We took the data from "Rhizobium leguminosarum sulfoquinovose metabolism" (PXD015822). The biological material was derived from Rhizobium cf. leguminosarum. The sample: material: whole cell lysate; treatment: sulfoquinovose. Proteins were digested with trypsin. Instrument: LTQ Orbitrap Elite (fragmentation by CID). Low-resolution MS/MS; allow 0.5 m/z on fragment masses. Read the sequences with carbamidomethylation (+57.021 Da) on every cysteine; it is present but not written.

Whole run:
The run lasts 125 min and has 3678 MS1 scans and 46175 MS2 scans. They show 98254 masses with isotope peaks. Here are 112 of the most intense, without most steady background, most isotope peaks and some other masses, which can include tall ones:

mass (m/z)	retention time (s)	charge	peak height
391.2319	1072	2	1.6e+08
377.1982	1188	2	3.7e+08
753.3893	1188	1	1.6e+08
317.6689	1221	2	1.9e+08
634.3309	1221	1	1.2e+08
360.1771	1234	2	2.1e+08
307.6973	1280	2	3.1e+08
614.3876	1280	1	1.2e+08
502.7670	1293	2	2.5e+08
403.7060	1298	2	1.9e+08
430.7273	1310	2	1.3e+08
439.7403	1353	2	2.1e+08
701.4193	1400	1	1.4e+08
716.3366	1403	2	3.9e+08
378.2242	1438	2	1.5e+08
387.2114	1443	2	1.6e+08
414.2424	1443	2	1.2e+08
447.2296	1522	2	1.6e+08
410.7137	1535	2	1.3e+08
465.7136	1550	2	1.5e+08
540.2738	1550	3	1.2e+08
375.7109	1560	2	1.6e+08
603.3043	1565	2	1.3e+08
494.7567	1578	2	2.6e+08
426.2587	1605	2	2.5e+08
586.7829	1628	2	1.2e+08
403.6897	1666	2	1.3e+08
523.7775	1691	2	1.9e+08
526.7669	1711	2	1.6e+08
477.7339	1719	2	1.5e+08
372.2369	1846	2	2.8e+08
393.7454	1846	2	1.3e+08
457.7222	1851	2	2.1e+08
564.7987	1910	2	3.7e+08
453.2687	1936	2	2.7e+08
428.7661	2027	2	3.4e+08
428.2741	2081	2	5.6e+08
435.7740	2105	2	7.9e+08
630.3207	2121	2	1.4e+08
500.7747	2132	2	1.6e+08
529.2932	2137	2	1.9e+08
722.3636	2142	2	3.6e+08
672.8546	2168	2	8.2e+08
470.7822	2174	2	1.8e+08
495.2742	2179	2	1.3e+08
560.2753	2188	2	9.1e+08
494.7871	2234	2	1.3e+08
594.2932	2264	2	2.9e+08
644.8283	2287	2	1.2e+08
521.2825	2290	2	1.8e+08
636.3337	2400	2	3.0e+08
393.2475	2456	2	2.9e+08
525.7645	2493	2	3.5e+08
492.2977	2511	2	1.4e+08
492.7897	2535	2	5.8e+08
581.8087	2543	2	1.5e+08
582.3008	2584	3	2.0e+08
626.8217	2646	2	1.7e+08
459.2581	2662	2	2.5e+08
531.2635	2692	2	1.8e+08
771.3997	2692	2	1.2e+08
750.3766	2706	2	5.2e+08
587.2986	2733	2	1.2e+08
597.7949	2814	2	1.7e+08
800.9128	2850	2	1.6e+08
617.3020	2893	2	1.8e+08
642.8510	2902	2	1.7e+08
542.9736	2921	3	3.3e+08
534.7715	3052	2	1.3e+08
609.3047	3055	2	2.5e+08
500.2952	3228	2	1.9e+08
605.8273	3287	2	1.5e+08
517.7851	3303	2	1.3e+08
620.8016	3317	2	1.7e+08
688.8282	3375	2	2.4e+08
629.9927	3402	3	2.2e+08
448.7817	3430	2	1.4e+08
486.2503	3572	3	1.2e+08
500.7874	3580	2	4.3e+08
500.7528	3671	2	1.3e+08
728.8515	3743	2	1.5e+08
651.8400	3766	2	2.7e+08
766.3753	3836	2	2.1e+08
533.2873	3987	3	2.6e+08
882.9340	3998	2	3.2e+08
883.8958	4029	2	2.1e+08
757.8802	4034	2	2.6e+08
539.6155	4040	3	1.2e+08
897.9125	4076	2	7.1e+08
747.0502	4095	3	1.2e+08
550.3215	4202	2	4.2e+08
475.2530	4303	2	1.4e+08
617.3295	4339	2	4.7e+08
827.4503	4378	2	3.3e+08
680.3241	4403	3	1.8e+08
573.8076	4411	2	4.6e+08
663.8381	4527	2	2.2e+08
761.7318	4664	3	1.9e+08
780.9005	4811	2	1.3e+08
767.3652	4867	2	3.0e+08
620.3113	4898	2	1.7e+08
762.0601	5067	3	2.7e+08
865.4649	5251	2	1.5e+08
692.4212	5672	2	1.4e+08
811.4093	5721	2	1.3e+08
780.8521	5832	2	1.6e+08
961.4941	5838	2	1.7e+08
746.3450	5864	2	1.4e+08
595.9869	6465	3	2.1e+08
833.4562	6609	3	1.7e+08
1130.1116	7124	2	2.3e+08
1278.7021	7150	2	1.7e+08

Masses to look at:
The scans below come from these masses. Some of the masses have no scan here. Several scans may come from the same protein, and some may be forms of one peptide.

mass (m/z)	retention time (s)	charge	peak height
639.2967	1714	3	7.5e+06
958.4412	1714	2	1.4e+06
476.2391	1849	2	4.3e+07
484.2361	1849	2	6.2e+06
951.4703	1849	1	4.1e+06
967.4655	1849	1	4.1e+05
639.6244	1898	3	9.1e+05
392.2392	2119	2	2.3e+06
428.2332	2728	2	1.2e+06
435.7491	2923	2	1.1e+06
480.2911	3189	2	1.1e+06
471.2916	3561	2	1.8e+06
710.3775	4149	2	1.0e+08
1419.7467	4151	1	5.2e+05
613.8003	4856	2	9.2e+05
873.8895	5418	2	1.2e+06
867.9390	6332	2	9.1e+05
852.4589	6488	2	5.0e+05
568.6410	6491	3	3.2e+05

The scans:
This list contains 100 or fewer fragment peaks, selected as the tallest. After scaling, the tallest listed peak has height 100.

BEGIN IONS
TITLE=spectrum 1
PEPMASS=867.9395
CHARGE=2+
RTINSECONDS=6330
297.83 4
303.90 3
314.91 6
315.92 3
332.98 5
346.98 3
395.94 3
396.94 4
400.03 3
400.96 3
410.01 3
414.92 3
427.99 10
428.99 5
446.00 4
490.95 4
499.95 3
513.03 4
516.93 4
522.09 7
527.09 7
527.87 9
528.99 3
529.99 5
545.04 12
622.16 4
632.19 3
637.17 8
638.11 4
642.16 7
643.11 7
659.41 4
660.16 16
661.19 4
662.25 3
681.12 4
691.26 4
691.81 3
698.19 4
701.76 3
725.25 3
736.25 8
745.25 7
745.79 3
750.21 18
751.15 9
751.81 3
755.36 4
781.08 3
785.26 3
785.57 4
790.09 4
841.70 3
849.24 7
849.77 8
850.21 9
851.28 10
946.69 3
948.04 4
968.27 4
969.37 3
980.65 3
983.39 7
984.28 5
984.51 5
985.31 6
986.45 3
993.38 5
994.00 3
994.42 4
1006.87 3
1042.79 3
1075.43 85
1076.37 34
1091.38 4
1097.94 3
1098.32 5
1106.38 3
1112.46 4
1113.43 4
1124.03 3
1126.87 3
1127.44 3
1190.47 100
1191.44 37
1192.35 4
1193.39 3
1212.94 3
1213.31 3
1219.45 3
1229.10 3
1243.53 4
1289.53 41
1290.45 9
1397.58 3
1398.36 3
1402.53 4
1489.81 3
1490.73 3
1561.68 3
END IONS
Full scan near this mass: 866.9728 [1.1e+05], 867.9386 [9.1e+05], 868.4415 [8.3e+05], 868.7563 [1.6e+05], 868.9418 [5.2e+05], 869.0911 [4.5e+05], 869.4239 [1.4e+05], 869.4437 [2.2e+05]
Likeliest peptide: MNSLVDPDIIDALYR (0.90); M[Oxidation]NALVDPDIIDALYR (0.05)
Different peptides fit this precursor.
Peak assignments for the first candidate: {"y10": 1190.47, "y9": 1075.43, "y11": 1289.53, "y10+i": 1191.44, "y9+i": 1076.37, "y6": 750.21, "b6": 660.16, "b5": 545.04, "b4-H2O": 427.99, "y11+i": 1290.45, "y6+i": 751.15, "y13-H2O^2": 736.25, "y5": 637.17, "b6-H2O": 642.16, "b5-H2O": 527.09, "y4": 522.09, "b3-H2O": 314.91, "b9": 985.31, "b3": 332.98, "b10": 1098.32, "y12": 1402.53, "b4": 446.00, "b9-NH3": 968.27, "b6+i": 661.19, "a6": 632.19, "b9+i": 986.45, "b13": 1397.58}

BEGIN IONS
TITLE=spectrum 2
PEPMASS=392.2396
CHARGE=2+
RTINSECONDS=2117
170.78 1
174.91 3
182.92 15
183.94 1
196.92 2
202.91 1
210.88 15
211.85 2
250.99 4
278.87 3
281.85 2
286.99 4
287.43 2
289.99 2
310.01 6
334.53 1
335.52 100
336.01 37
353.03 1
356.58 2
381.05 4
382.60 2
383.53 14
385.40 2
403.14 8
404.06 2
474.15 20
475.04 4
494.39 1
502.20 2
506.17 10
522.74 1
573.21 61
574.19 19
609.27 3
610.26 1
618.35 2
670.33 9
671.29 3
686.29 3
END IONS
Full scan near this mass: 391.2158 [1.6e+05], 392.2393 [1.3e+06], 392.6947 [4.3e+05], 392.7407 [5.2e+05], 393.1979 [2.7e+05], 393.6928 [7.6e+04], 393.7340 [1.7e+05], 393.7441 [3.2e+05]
Likeliest peptide: LPVALDR (0.99)
Peak assignments: {"y6^2": 335.52, "y5": 573.21, "y4": 474.15, "y5+i": 574.19, "b2": 210.88, "a2": 182.92, "y6": 670.33, "y3": 403.14, "b3": 310.01, "y4+i": 475.04, "y5^2": 286.99, "b4": 381.05, "y1": 174.91, "y6+i": 671.29, "b6": 609.27, "y3+i": 404.06, "b6+i": 610.26}

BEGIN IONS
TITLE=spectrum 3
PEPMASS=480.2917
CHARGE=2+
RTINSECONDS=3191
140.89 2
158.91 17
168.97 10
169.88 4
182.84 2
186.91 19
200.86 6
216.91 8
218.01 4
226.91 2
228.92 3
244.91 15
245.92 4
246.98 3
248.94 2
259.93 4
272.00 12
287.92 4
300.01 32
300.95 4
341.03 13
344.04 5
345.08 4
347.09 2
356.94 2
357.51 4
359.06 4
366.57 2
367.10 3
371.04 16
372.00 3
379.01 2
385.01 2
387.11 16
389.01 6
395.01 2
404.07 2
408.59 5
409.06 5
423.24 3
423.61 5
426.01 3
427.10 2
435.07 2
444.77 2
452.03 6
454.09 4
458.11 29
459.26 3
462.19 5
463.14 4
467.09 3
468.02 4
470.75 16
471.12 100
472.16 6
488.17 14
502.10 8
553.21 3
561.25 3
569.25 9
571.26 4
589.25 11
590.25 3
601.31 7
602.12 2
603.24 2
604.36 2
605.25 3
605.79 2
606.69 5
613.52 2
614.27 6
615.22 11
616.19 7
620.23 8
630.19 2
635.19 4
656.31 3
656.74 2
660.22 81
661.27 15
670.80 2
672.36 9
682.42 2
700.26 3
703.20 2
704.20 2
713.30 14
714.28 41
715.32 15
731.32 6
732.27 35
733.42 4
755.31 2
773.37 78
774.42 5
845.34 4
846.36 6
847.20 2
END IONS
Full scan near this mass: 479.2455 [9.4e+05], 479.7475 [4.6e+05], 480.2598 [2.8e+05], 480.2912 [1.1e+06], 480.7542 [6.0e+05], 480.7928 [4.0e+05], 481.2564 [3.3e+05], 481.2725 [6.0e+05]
Likeliest peptide: SVTALVELK (0.98)
Peak assignments: {"prec-H2O^2": 471.12, "y7": 773.37, "b2": 186.91, "a2": 158.91, "y3-H2O": 371.04, "y7^2": 387.11, "y4^2": 244.91, "y4": 488.17, "b4-H2O": 341.03, "b2-H2O": 168.97, "y6": 672.36, "y5": 601.31, "y3": 389.01, "y7+i": 774.42, "b3": 287.92, "b5-H2O": 454.09, "b6": 571.26, "b4": 359.06, "b6-H2O": 553.21, "b7": 700.26, "y3-H2O+i": 372.00, "y5+i": 602.12}

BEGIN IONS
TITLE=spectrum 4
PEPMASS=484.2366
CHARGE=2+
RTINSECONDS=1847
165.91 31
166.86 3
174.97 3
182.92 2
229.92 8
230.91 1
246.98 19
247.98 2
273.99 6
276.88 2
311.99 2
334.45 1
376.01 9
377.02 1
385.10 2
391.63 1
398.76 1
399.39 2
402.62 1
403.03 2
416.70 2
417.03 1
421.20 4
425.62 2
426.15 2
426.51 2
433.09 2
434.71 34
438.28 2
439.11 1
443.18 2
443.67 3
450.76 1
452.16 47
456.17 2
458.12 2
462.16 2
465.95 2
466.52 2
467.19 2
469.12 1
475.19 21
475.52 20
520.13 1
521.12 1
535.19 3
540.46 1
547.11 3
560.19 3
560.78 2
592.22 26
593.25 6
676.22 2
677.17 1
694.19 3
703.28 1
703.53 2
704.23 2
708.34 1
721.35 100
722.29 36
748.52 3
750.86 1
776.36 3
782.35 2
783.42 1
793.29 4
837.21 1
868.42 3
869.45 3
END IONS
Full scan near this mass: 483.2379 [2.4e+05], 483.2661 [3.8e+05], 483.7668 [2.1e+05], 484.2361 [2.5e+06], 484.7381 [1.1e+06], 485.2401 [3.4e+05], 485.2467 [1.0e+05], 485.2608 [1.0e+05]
Likeliest peptide: VM[Oxidation]EGNFVR (0.99)
Peak assignments: {"y6": 721.35, "y6+i": 722.29, "y7^2": 434.71, "y5": 592.22, "prec-H2O^2": 475.19, "b2": 246.98, "b3": 376.01, "b2-NH3": 229.92, "y5+i": 593.25, "y2": 273.99, "y3": 421.20, "b7": 793.29, "y7": 868.42, "b6": 694.19, "y1": 174.97, "b7-NH3": 776.36, "b5": 547.11, "y4": 535.19, "b3+i": 377.02}

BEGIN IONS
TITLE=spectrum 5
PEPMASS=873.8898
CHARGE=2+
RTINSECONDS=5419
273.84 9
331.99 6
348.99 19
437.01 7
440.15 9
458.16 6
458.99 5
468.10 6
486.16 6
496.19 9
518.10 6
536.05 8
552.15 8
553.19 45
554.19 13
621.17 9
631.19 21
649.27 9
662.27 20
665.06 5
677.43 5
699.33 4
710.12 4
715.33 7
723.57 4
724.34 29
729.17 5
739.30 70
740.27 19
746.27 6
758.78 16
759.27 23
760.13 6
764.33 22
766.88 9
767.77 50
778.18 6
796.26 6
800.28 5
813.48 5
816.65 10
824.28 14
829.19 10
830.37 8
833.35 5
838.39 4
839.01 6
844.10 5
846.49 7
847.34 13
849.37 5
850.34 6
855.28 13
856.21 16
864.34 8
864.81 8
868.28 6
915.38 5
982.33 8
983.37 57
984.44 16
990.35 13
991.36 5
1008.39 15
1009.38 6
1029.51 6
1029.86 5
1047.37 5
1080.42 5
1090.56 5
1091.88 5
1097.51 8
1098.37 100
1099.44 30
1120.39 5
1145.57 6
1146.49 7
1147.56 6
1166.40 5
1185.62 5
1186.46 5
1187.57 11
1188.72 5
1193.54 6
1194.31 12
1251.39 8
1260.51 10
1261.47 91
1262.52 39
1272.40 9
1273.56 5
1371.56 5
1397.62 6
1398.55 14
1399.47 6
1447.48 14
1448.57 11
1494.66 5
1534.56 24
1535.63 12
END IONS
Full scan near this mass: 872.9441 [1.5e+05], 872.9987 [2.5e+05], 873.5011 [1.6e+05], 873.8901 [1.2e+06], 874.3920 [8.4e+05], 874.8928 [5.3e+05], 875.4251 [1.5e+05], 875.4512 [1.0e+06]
Likeliest peptide: VLSWYDN[Deamidated]EWGFSSR (0.99)
Peak assignments: {"y9": 1098.37, "y10": 1261.47, "y6": 739.30, "y8": 983.37, "y12^2": 767.77, "y5": 553.19, "y10+i": 1262.52, "y9+i": 1099.44, "y11^2": 724.34, "y12": 1534.56, "b6": 764.33, "b5-H2O or y10^2": 631.19, "y3": 348.99, "y6+i": 740.27, "y8+i": 984.44, "y12-H2O^2": 758.78, "b8": 1008.39, "y11": 1447.48, "b11": 1398.55, "y13^2": 824.28, "y5+i": 554.19, "b8-H2O": 990.35, "y12+i": 1535.63, "y11+i": 1448.57, "y4": 496.19, "b5": 649.27, "b10": 1251.39, "prec-H2O^2": 864.81, "b8+i": 1009.38, "y7": 868.28, "y7-H2O": 850.34, "a4": 458.16, "b11+i": 1399.47, "b4": 486.16, "b6-H2O": 746.27, "y9-H2O": 1080.42}

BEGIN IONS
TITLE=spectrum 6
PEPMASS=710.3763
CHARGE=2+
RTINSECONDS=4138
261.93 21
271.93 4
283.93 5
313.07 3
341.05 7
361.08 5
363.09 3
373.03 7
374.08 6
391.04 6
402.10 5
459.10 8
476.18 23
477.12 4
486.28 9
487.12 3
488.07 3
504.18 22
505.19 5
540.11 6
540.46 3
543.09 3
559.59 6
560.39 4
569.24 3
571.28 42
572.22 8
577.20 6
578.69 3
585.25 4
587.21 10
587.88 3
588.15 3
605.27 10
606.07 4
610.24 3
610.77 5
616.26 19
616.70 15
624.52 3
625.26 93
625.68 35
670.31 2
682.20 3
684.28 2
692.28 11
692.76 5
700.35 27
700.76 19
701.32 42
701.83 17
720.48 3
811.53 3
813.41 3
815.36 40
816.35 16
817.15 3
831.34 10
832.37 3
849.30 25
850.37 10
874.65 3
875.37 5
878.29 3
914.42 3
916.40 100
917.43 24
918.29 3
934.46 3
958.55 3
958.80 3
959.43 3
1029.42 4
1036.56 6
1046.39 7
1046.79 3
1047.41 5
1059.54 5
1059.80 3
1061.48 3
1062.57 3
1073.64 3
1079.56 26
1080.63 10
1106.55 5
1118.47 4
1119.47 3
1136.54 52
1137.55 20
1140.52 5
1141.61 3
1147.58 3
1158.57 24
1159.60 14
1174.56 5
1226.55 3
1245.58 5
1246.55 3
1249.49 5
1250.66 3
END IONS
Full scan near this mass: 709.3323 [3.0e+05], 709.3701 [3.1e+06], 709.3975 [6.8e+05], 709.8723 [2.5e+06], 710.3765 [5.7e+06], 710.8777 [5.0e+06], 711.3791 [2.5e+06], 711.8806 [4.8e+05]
Likeliest peptide: GILGYTDEPLVSR (0.99)
Peak assignments: {"y8": 916.40, "y11^2": 625.26, "y10": 1136.54, "y5": 571.28, "prec-H2O^2": 701.32, "y7": 815.36, "y6": 700.35, "y9": 1079.56, "b8": 849.30, "b11": 1158.57, "y8+i": 917.43, "a5": 476.18, "b5": 504.18, "y10+i": 1137.55, "y11-H2O^2": 616.26, "y7+i": 816.35, "b11+i": 1159.60, "a7": 692.28, "b6": 605.27, "b8+i": 850.37, "b8-H2O": 831.34, "b6-H2O": 587.21, "y9+i": 1080.63, "b5-H2O": 486.28, "y5+i": 572.22, "b12": 1245.58, "y11": 1249.49, "b10": 1059.54, "b11-H2O": 1140.52, "b5+i": 505.19, "y3": 361.08, "y10-H2O": 1118.47, "b11-H2O+i": 1141.61, "b8-H2O+i": 832.37, "y9-H2O": 1061.48, "y11+i": 1250.66, "a4": 313.07, "b5-H2O+i": 487.12, "b12+i": 1246.55}

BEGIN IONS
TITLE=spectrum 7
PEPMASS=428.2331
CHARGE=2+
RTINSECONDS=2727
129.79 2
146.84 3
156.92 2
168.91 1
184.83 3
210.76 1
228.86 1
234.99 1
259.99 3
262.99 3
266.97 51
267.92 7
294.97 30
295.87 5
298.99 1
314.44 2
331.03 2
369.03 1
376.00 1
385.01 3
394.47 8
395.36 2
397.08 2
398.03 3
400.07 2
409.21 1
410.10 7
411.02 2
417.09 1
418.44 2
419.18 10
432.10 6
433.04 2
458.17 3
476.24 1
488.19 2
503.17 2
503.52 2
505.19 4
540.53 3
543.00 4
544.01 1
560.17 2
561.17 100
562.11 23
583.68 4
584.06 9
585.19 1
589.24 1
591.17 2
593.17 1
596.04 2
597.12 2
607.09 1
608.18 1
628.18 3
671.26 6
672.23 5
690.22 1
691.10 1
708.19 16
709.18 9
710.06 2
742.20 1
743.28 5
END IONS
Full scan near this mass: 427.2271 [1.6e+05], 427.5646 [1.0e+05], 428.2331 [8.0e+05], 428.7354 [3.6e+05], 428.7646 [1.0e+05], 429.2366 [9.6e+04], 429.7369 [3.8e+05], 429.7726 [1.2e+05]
Likeliest peptide: FFETALK (0.99)
Peak assignments: {"y5": 561.17, "a2": 266.97, "b2": 294.97, "y5+i": 562.11, "y6": 708.19, "prec-H2O^2": 419.18, "y4": 432.10, "y2": 259.99, "y1": 146.84, "y4+i": 433.04}

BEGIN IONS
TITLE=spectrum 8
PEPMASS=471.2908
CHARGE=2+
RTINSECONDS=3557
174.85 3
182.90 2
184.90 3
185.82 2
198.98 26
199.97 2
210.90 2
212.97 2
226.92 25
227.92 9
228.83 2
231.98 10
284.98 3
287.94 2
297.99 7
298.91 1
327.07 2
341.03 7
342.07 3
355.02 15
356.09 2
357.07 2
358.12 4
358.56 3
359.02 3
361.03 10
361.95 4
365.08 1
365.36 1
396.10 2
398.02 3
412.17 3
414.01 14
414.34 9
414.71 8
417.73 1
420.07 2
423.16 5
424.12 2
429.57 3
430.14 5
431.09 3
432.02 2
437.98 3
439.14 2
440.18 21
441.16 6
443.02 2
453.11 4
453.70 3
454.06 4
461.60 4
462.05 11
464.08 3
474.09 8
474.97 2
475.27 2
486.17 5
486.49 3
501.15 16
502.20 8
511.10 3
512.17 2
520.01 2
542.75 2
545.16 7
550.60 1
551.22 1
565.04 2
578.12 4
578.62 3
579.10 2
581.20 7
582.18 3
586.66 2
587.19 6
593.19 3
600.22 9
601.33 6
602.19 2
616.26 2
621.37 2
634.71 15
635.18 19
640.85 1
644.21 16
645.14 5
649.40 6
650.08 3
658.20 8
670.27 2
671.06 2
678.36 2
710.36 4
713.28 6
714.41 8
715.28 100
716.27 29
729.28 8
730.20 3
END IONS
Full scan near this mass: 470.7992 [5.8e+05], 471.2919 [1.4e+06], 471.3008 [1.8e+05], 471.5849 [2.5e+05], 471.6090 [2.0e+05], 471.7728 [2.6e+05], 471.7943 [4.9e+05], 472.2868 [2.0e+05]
Likeliest peptide: LIAGLLEGR (0.99)
Peak assignments: {"y7": 715.28, "y7+i": 716.27, "a2": 198.98, "b2": 226.92, "a5": 440.18, "y6": 644.21, "b4": 355.02, "prec-H2O^2": 462.05, "y3": 361.03, "y2": 231.98, "y4": 474.09, "b3": 297.99, "b6": 581.20, "y5": 587.19, "y6+i": 645.14, "b7": 710.36, "b6+i": 582.18, "y4+i": 474.97, "b4+i": 356.09}

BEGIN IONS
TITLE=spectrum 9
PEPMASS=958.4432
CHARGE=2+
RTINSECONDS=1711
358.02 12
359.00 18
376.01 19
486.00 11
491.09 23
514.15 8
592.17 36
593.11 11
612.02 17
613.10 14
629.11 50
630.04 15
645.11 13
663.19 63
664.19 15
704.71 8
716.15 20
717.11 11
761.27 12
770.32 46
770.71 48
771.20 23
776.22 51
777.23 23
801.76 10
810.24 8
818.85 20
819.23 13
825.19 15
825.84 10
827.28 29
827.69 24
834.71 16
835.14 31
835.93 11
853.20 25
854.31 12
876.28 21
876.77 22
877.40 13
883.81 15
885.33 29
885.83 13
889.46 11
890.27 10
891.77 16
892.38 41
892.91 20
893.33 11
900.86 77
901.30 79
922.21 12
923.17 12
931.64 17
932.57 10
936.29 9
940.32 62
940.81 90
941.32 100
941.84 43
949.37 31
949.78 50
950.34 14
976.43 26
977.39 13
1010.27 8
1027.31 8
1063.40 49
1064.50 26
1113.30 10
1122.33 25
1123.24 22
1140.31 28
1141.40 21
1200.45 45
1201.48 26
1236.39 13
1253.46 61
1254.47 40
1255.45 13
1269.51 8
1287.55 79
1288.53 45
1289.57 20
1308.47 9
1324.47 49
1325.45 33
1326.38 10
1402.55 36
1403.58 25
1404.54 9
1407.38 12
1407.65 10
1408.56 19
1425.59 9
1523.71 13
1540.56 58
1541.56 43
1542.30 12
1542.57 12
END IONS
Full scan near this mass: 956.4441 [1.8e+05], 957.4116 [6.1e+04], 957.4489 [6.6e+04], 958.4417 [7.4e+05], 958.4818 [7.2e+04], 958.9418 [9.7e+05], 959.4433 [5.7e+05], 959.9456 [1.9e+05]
Likeliest peptide: DFNHDSHSSILATDQTK (0.99)
Peak assignments: {"y12": 1287.55, "y16^2": 901.30, "y6": 663.19, "b8": 940.32, "b11": 1253.46, "b14": 1540.56, "y7": 776.22, "b5": 629.11, "prec-H2O^2": 949.78, "b12": 1324.47, "y10": 1063.40, "y14^2": 770.32, "y11": 1200.45, "y12+i": 1288.53, "b14+i": 1541.56, "b11+i": 1254.47, "y5": 592.17, "y13": 1402.55, "b12+i": 1325.45, "b7-H2O or b15^2": 835.14, "y15^2": 827.28, "b10": 1140.31, "y9": 976.43, "y11+i": 1201.48, "y10+i": 1064.50, "b10-H2O": 1122.33, "y13+i": 1403.58, "b7": 853.20, "y7+i": 777.23, "y4": 491.09, "b10-H2O+i": 1123.24, "b10+i": 1141.40, "b6": 716.15, "y3": 376.01, "b13-NH3": 1408.56, "b3-H2O": 359.00, "b5-NH3": 612.02, "b5+i": 630.04, "y6+i": 664.19, "a7": 825.19, "y9+i": 977.39, "b11-NH3": 1236.39, "b7+i": 854.31, "b8-NH3": 923.17, "b8-H2O": 922.21, "b6+i": 717.11, "a4": 486.00, "y8": 889.46, "y5+i": 593.11, "b13": 1425.59, "b4": 514.15, "b9": 1027.31, "y12-H2O": 1269.51, "b9-NH3": 1010.27}

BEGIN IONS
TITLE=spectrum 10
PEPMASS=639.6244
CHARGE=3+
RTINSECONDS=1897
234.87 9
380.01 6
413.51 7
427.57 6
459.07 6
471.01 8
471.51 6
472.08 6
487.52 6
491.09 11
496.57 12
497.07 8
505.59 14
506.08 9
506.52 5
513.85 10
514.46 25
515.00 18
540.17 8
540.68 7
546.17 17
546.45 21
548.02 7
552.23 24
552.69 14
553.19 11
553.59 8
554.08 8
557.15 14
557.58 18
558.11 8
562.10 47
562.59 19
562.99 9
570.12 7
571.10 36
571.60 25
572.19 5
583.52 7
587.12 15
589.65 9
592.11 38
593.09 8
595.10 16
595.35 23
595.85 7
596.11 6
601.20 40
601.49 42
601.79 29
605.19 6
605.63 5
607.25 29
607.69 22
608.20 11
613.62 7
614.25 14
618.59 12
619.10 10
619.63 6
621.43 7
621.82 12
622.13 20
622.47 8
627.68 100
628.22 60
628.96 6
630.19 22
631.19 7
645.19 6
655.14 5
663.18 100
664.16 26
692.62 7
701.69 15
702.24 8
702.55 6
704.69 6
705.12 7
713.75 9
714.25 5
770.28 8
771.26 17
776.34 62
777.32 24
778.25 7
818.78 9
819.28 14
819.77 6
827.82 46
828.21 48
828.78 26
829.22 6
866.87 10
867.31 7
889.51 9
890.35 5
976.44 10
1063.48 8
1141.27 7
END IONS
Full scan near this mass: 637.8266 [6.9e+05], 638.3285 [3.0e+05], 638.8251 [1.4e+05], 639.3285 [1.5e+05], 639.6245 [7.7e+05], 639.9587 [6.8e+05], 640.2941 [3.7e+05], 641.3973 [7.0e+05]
Against scan 9, the neutral mass is about 0.98 Da heavier. Recurring here: scan 9's y4, y5, y7, y8, y9, y10 and y14^2.
Likeliest peptide: DFN[Deamidated]HDSHSSILATDQTK (0.98)
Peak assignments: {"b11^2": 627.68, "y6 or b12^2": 663.18, "y7": 776.34, "y15^2": 828.21, "b10-H2O^2": 562.10, "y11^2 or y16^3": 601.20, "y5": 592.11, "b10^2": 571.10, "y7+i": 777.32, "b5": 630.19, "b14^2": 771.26, "y13^2": 701.69, "y4": 491.09, "y9": 976.44, "b13^2": 713.75, "y8": 889.51, "y5+i": 593.09, "y10": 1063.48, "b8^2": 471.01, "b4-H2O": 497.07, "y14^2": 770.28, "b5+i": 631.19, "b10": 1141.27, "y6-H2O": 645.19, "y8+i": 890.35}

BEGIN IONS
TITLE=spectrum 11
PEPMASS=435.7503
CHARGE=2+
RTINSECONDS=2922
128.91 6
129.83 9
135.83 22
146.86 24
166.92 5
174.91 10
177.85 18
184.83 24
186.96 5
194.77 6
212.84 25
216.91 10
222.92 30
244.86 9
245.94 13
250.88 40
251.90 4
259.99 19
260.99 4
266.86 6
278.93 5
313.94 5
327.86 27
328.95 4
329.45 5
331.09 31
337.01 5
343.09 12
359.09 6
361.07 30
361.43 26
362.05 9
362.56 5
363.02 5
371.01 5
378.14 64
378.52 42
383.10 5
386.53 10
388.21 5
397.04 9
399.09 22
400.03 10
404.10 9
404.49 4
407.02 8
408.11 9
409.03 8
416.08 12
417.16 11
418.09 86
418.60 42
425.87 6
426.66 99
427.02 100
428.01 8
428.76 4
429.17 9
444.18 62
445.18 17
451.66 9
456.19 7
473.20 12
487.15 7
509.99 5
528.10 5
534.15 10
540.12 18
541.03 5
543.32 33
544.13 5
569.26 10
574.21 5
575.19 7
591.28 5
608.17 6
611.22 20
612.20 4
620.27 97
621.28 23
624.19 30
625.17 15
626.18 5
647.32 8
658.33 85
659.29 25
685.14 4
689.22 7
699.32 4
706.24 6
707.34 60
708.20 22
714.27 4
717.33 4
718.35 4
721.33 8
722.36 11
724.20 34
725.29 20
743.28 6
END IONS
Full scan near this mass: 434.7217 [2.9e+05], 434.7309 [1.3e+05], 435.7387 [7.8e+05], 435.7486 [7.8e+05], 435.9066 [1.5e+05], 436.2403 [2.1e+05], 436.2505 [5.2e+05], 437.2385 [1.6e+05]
Likeliest peptide: DPDVLAIK (0.99)
Peak assignments: {"prec-H2O^2": 426.66, "y6": 658.33, "y7^2": 378.14, "y4": 444.18, "b7": 724.20, "y5": 543.32, "y3": 331.09, "b3": 327.86, "y6+i": 659.29, "b2": 212.84, "y1": 146.86, "a2": 184.83, "b6": 611.22, "b7+i": 725.29, "y2": 259.99, "b5": 540.12, "y4+i": 445.18, "b7-H2O": 706.24, "y5+i": 544.13, "b5+i": 541.03, "b6+i": 612.20}

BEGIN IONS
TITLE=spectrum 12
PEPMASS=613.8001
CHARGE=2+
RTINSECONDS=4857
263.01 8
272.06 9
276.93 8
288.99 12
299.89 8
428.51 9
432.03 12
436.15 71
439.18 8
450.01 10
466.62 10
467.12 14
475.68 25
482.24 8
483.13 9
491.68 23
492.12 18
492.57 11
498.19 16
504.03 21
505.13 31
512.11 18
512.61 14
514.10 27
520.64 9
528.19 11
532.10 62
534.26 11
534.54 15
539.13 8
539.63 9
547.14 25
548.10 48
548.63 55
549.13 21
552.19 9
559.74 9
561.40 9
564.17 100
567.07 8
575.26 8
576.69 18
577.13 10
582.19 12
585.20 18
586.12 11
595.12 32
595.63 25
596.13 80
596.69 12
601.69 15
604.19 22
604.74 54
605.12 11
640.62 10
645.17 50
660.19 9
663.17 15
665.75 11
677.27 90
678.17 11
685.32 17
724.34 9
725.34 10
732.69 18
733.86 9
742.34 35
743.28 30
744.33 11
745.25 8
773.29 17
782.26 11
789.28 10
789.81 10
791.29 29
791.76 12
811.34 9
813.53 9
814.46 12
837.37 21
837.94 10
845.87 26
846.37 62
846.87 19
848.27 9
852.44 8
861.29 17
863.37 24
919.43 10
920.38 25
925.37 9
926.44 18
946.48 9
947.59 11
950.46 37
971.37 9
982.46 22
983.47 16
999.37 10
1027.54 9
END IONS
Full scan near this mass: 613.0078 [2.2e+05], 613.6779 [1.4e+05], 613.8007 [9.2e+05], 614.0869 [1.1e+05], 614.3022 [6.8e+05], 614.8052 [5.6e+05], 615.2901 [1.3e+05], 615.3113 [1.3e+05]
Likeliest peptide: EFSWLQFNR (0.99)
Peak assignments: {"y4": 564.17, "y5": 677.27, "y3": 436.15, "b4-H2O": 532.10, "y6-NH3": 846.37, "prec-H2O^2": 604.74, "y7": 950.46, "b6": 791.29, "b7-H2O": 920.38, "y6": 863.37, "b6-H2O": 773.29, "b5": 663.17, "y5+i": 678.17, "y2-NH3": 272.06}

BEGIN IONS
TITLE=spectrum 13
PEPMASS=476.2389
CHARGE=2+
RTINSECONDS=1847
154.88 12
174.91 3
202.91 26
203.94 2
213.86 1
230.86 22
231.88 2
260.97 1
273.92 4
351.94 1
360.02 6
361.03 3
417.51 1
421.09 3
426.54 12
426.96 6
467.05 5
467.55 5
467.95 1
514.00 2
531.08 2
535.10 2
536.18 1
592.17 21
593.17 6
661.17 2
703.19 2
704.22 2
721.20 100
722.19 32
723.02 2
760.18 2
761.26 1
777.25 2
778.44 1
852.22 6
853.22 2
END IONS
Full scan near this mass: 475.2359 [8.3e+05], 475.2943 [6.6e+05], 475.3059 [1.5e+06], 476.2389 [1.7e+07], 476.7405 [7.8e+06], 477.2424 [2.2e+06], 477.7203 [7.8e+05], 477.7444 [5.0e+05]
Compared with scan 4, the neutral mass is about 16.00 Da lighter. Shared peaks include that scan's y1, y2, y3, y4, y5 and y6. Shifted by that mass: that scan's b2 to 230.86, b3 to 360.02, b5 to 531.08, b7 to 777.25, y7 to 852.22.
Likeliest peptide: VMEGNFVR (0.99)
Peak assignments: {"y6": 721.20, "y6+i": 722.19, "a2": 202.91, "b2": 230.86, "y5": 592.17, "y7^2": 426.54, "b3": 360.02, "y5+i": 593.17, "y7": 852.22, "prec-H2O^2": 467.05, "y2": 273.92, "y1": 174.91, "y3": 421.09, "b7-NH3": 760.18, "b5": 531.08, "y4": 535.10, "b6-NH3": 661.17, "y7+i": 853.22, "b7": 777.25, "b7-NH3+i": 761.26}

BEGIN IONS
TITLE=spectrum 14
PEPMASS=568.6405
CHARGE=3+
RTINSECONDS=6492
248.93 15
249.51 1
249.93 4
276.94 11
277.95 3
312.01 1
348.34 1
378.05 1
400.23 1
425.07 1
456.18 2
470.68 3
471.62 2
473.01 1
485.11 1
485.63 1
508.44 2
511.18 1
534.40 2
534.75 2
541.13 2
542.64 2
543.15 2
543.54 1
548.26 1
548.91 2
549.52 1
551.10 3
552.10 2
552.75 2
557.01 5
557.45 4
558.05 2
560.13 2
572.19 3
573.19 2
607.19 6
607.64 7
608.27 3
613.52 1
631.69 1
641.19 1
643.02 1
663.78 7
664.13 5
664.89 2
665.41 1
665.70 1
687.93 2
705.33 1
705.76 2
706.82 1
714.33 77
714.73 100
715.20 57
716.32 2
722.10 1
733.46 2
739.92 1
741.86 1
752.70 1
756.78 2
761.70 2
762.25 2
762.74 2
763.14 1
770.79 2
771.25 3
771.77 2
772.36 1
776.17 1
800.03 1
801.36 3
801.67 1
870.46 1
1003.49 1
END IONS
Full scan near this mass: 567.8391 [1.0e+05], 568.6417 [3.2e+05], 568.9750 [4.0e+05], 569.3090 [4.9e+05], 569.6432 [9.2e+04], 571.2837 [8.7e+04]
Likeliest peptide: YITLEDVANIFIHR (0.99)
Peak assignments: {"y12^2": 714.73, "a2": 248.93, "b2": 276.94, "y11^2": 663.78, "y10^2": 607.64, "y13^2": 771.25, "y4": 572.19}

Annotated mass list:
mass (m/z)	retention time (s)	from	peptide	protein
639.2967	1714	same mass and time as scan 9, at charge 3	DFNHDSHSSILATDQTK	gapA
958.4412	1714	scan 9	DFNHDSHSSILATDQTK	gapA
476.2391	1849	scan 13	VMEGNFVR	gapA
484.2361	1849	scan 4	VM[Oxidation]EGNFVR	gapA
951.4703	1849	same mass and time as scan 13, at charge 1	VMEGNFVR	gapA
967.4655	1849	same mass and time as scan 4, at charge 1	VM[Oxidation]EGNFVR	gapA
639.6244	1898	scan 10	DFN[Deamidated]HDSHSSILATDQTK	gapA
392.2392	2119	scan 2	LPVALDR	ppk
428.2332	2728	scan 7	FFETALK	ppk
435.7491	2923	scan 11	DPDVLAIK	ppk
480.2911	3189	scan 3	SVTALVELK	ppk
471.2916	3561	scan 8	LIAGLLEGR	ppk
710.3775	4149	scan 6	GILGYTDEPLVSR	gapA
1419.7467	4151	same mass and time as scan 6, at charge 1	GILGYTDEPLVSR	gapA
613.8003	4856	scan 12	EFSWLQFNR	ppk
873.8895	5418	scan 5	VLSWYDN[Deamidated]EWGFSSR	gapA
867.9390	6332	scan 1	MNSLVDPDIIDALYR	ppk
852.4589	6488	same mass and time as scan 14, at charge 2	YITLEDVANIFIHR	ppk
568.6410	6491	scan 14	YITLEDVANIFIHR	ppk

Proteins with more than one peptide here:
- Scans 1, 2, 3, 7, 8, 11, 12 and 14: 8 peptides of Polyphosphate kinase (ppk, A0A179B841, Rhizobium leguminosarum). These scans cover residues 36-44, 202-208, 221-234, 267-273, 382-389, 414-422, 556-570 and 723-731 of its 734 residues.
- Scans 4, 5, 6, 9, 10 and 13: 4 peptides of Glyceraldehyde-3-phosphate dehydrogenase (gapA, A0A154ILG0, Rhizobium leguminosarum). These scans cover residues 273-324 of its 336 residues.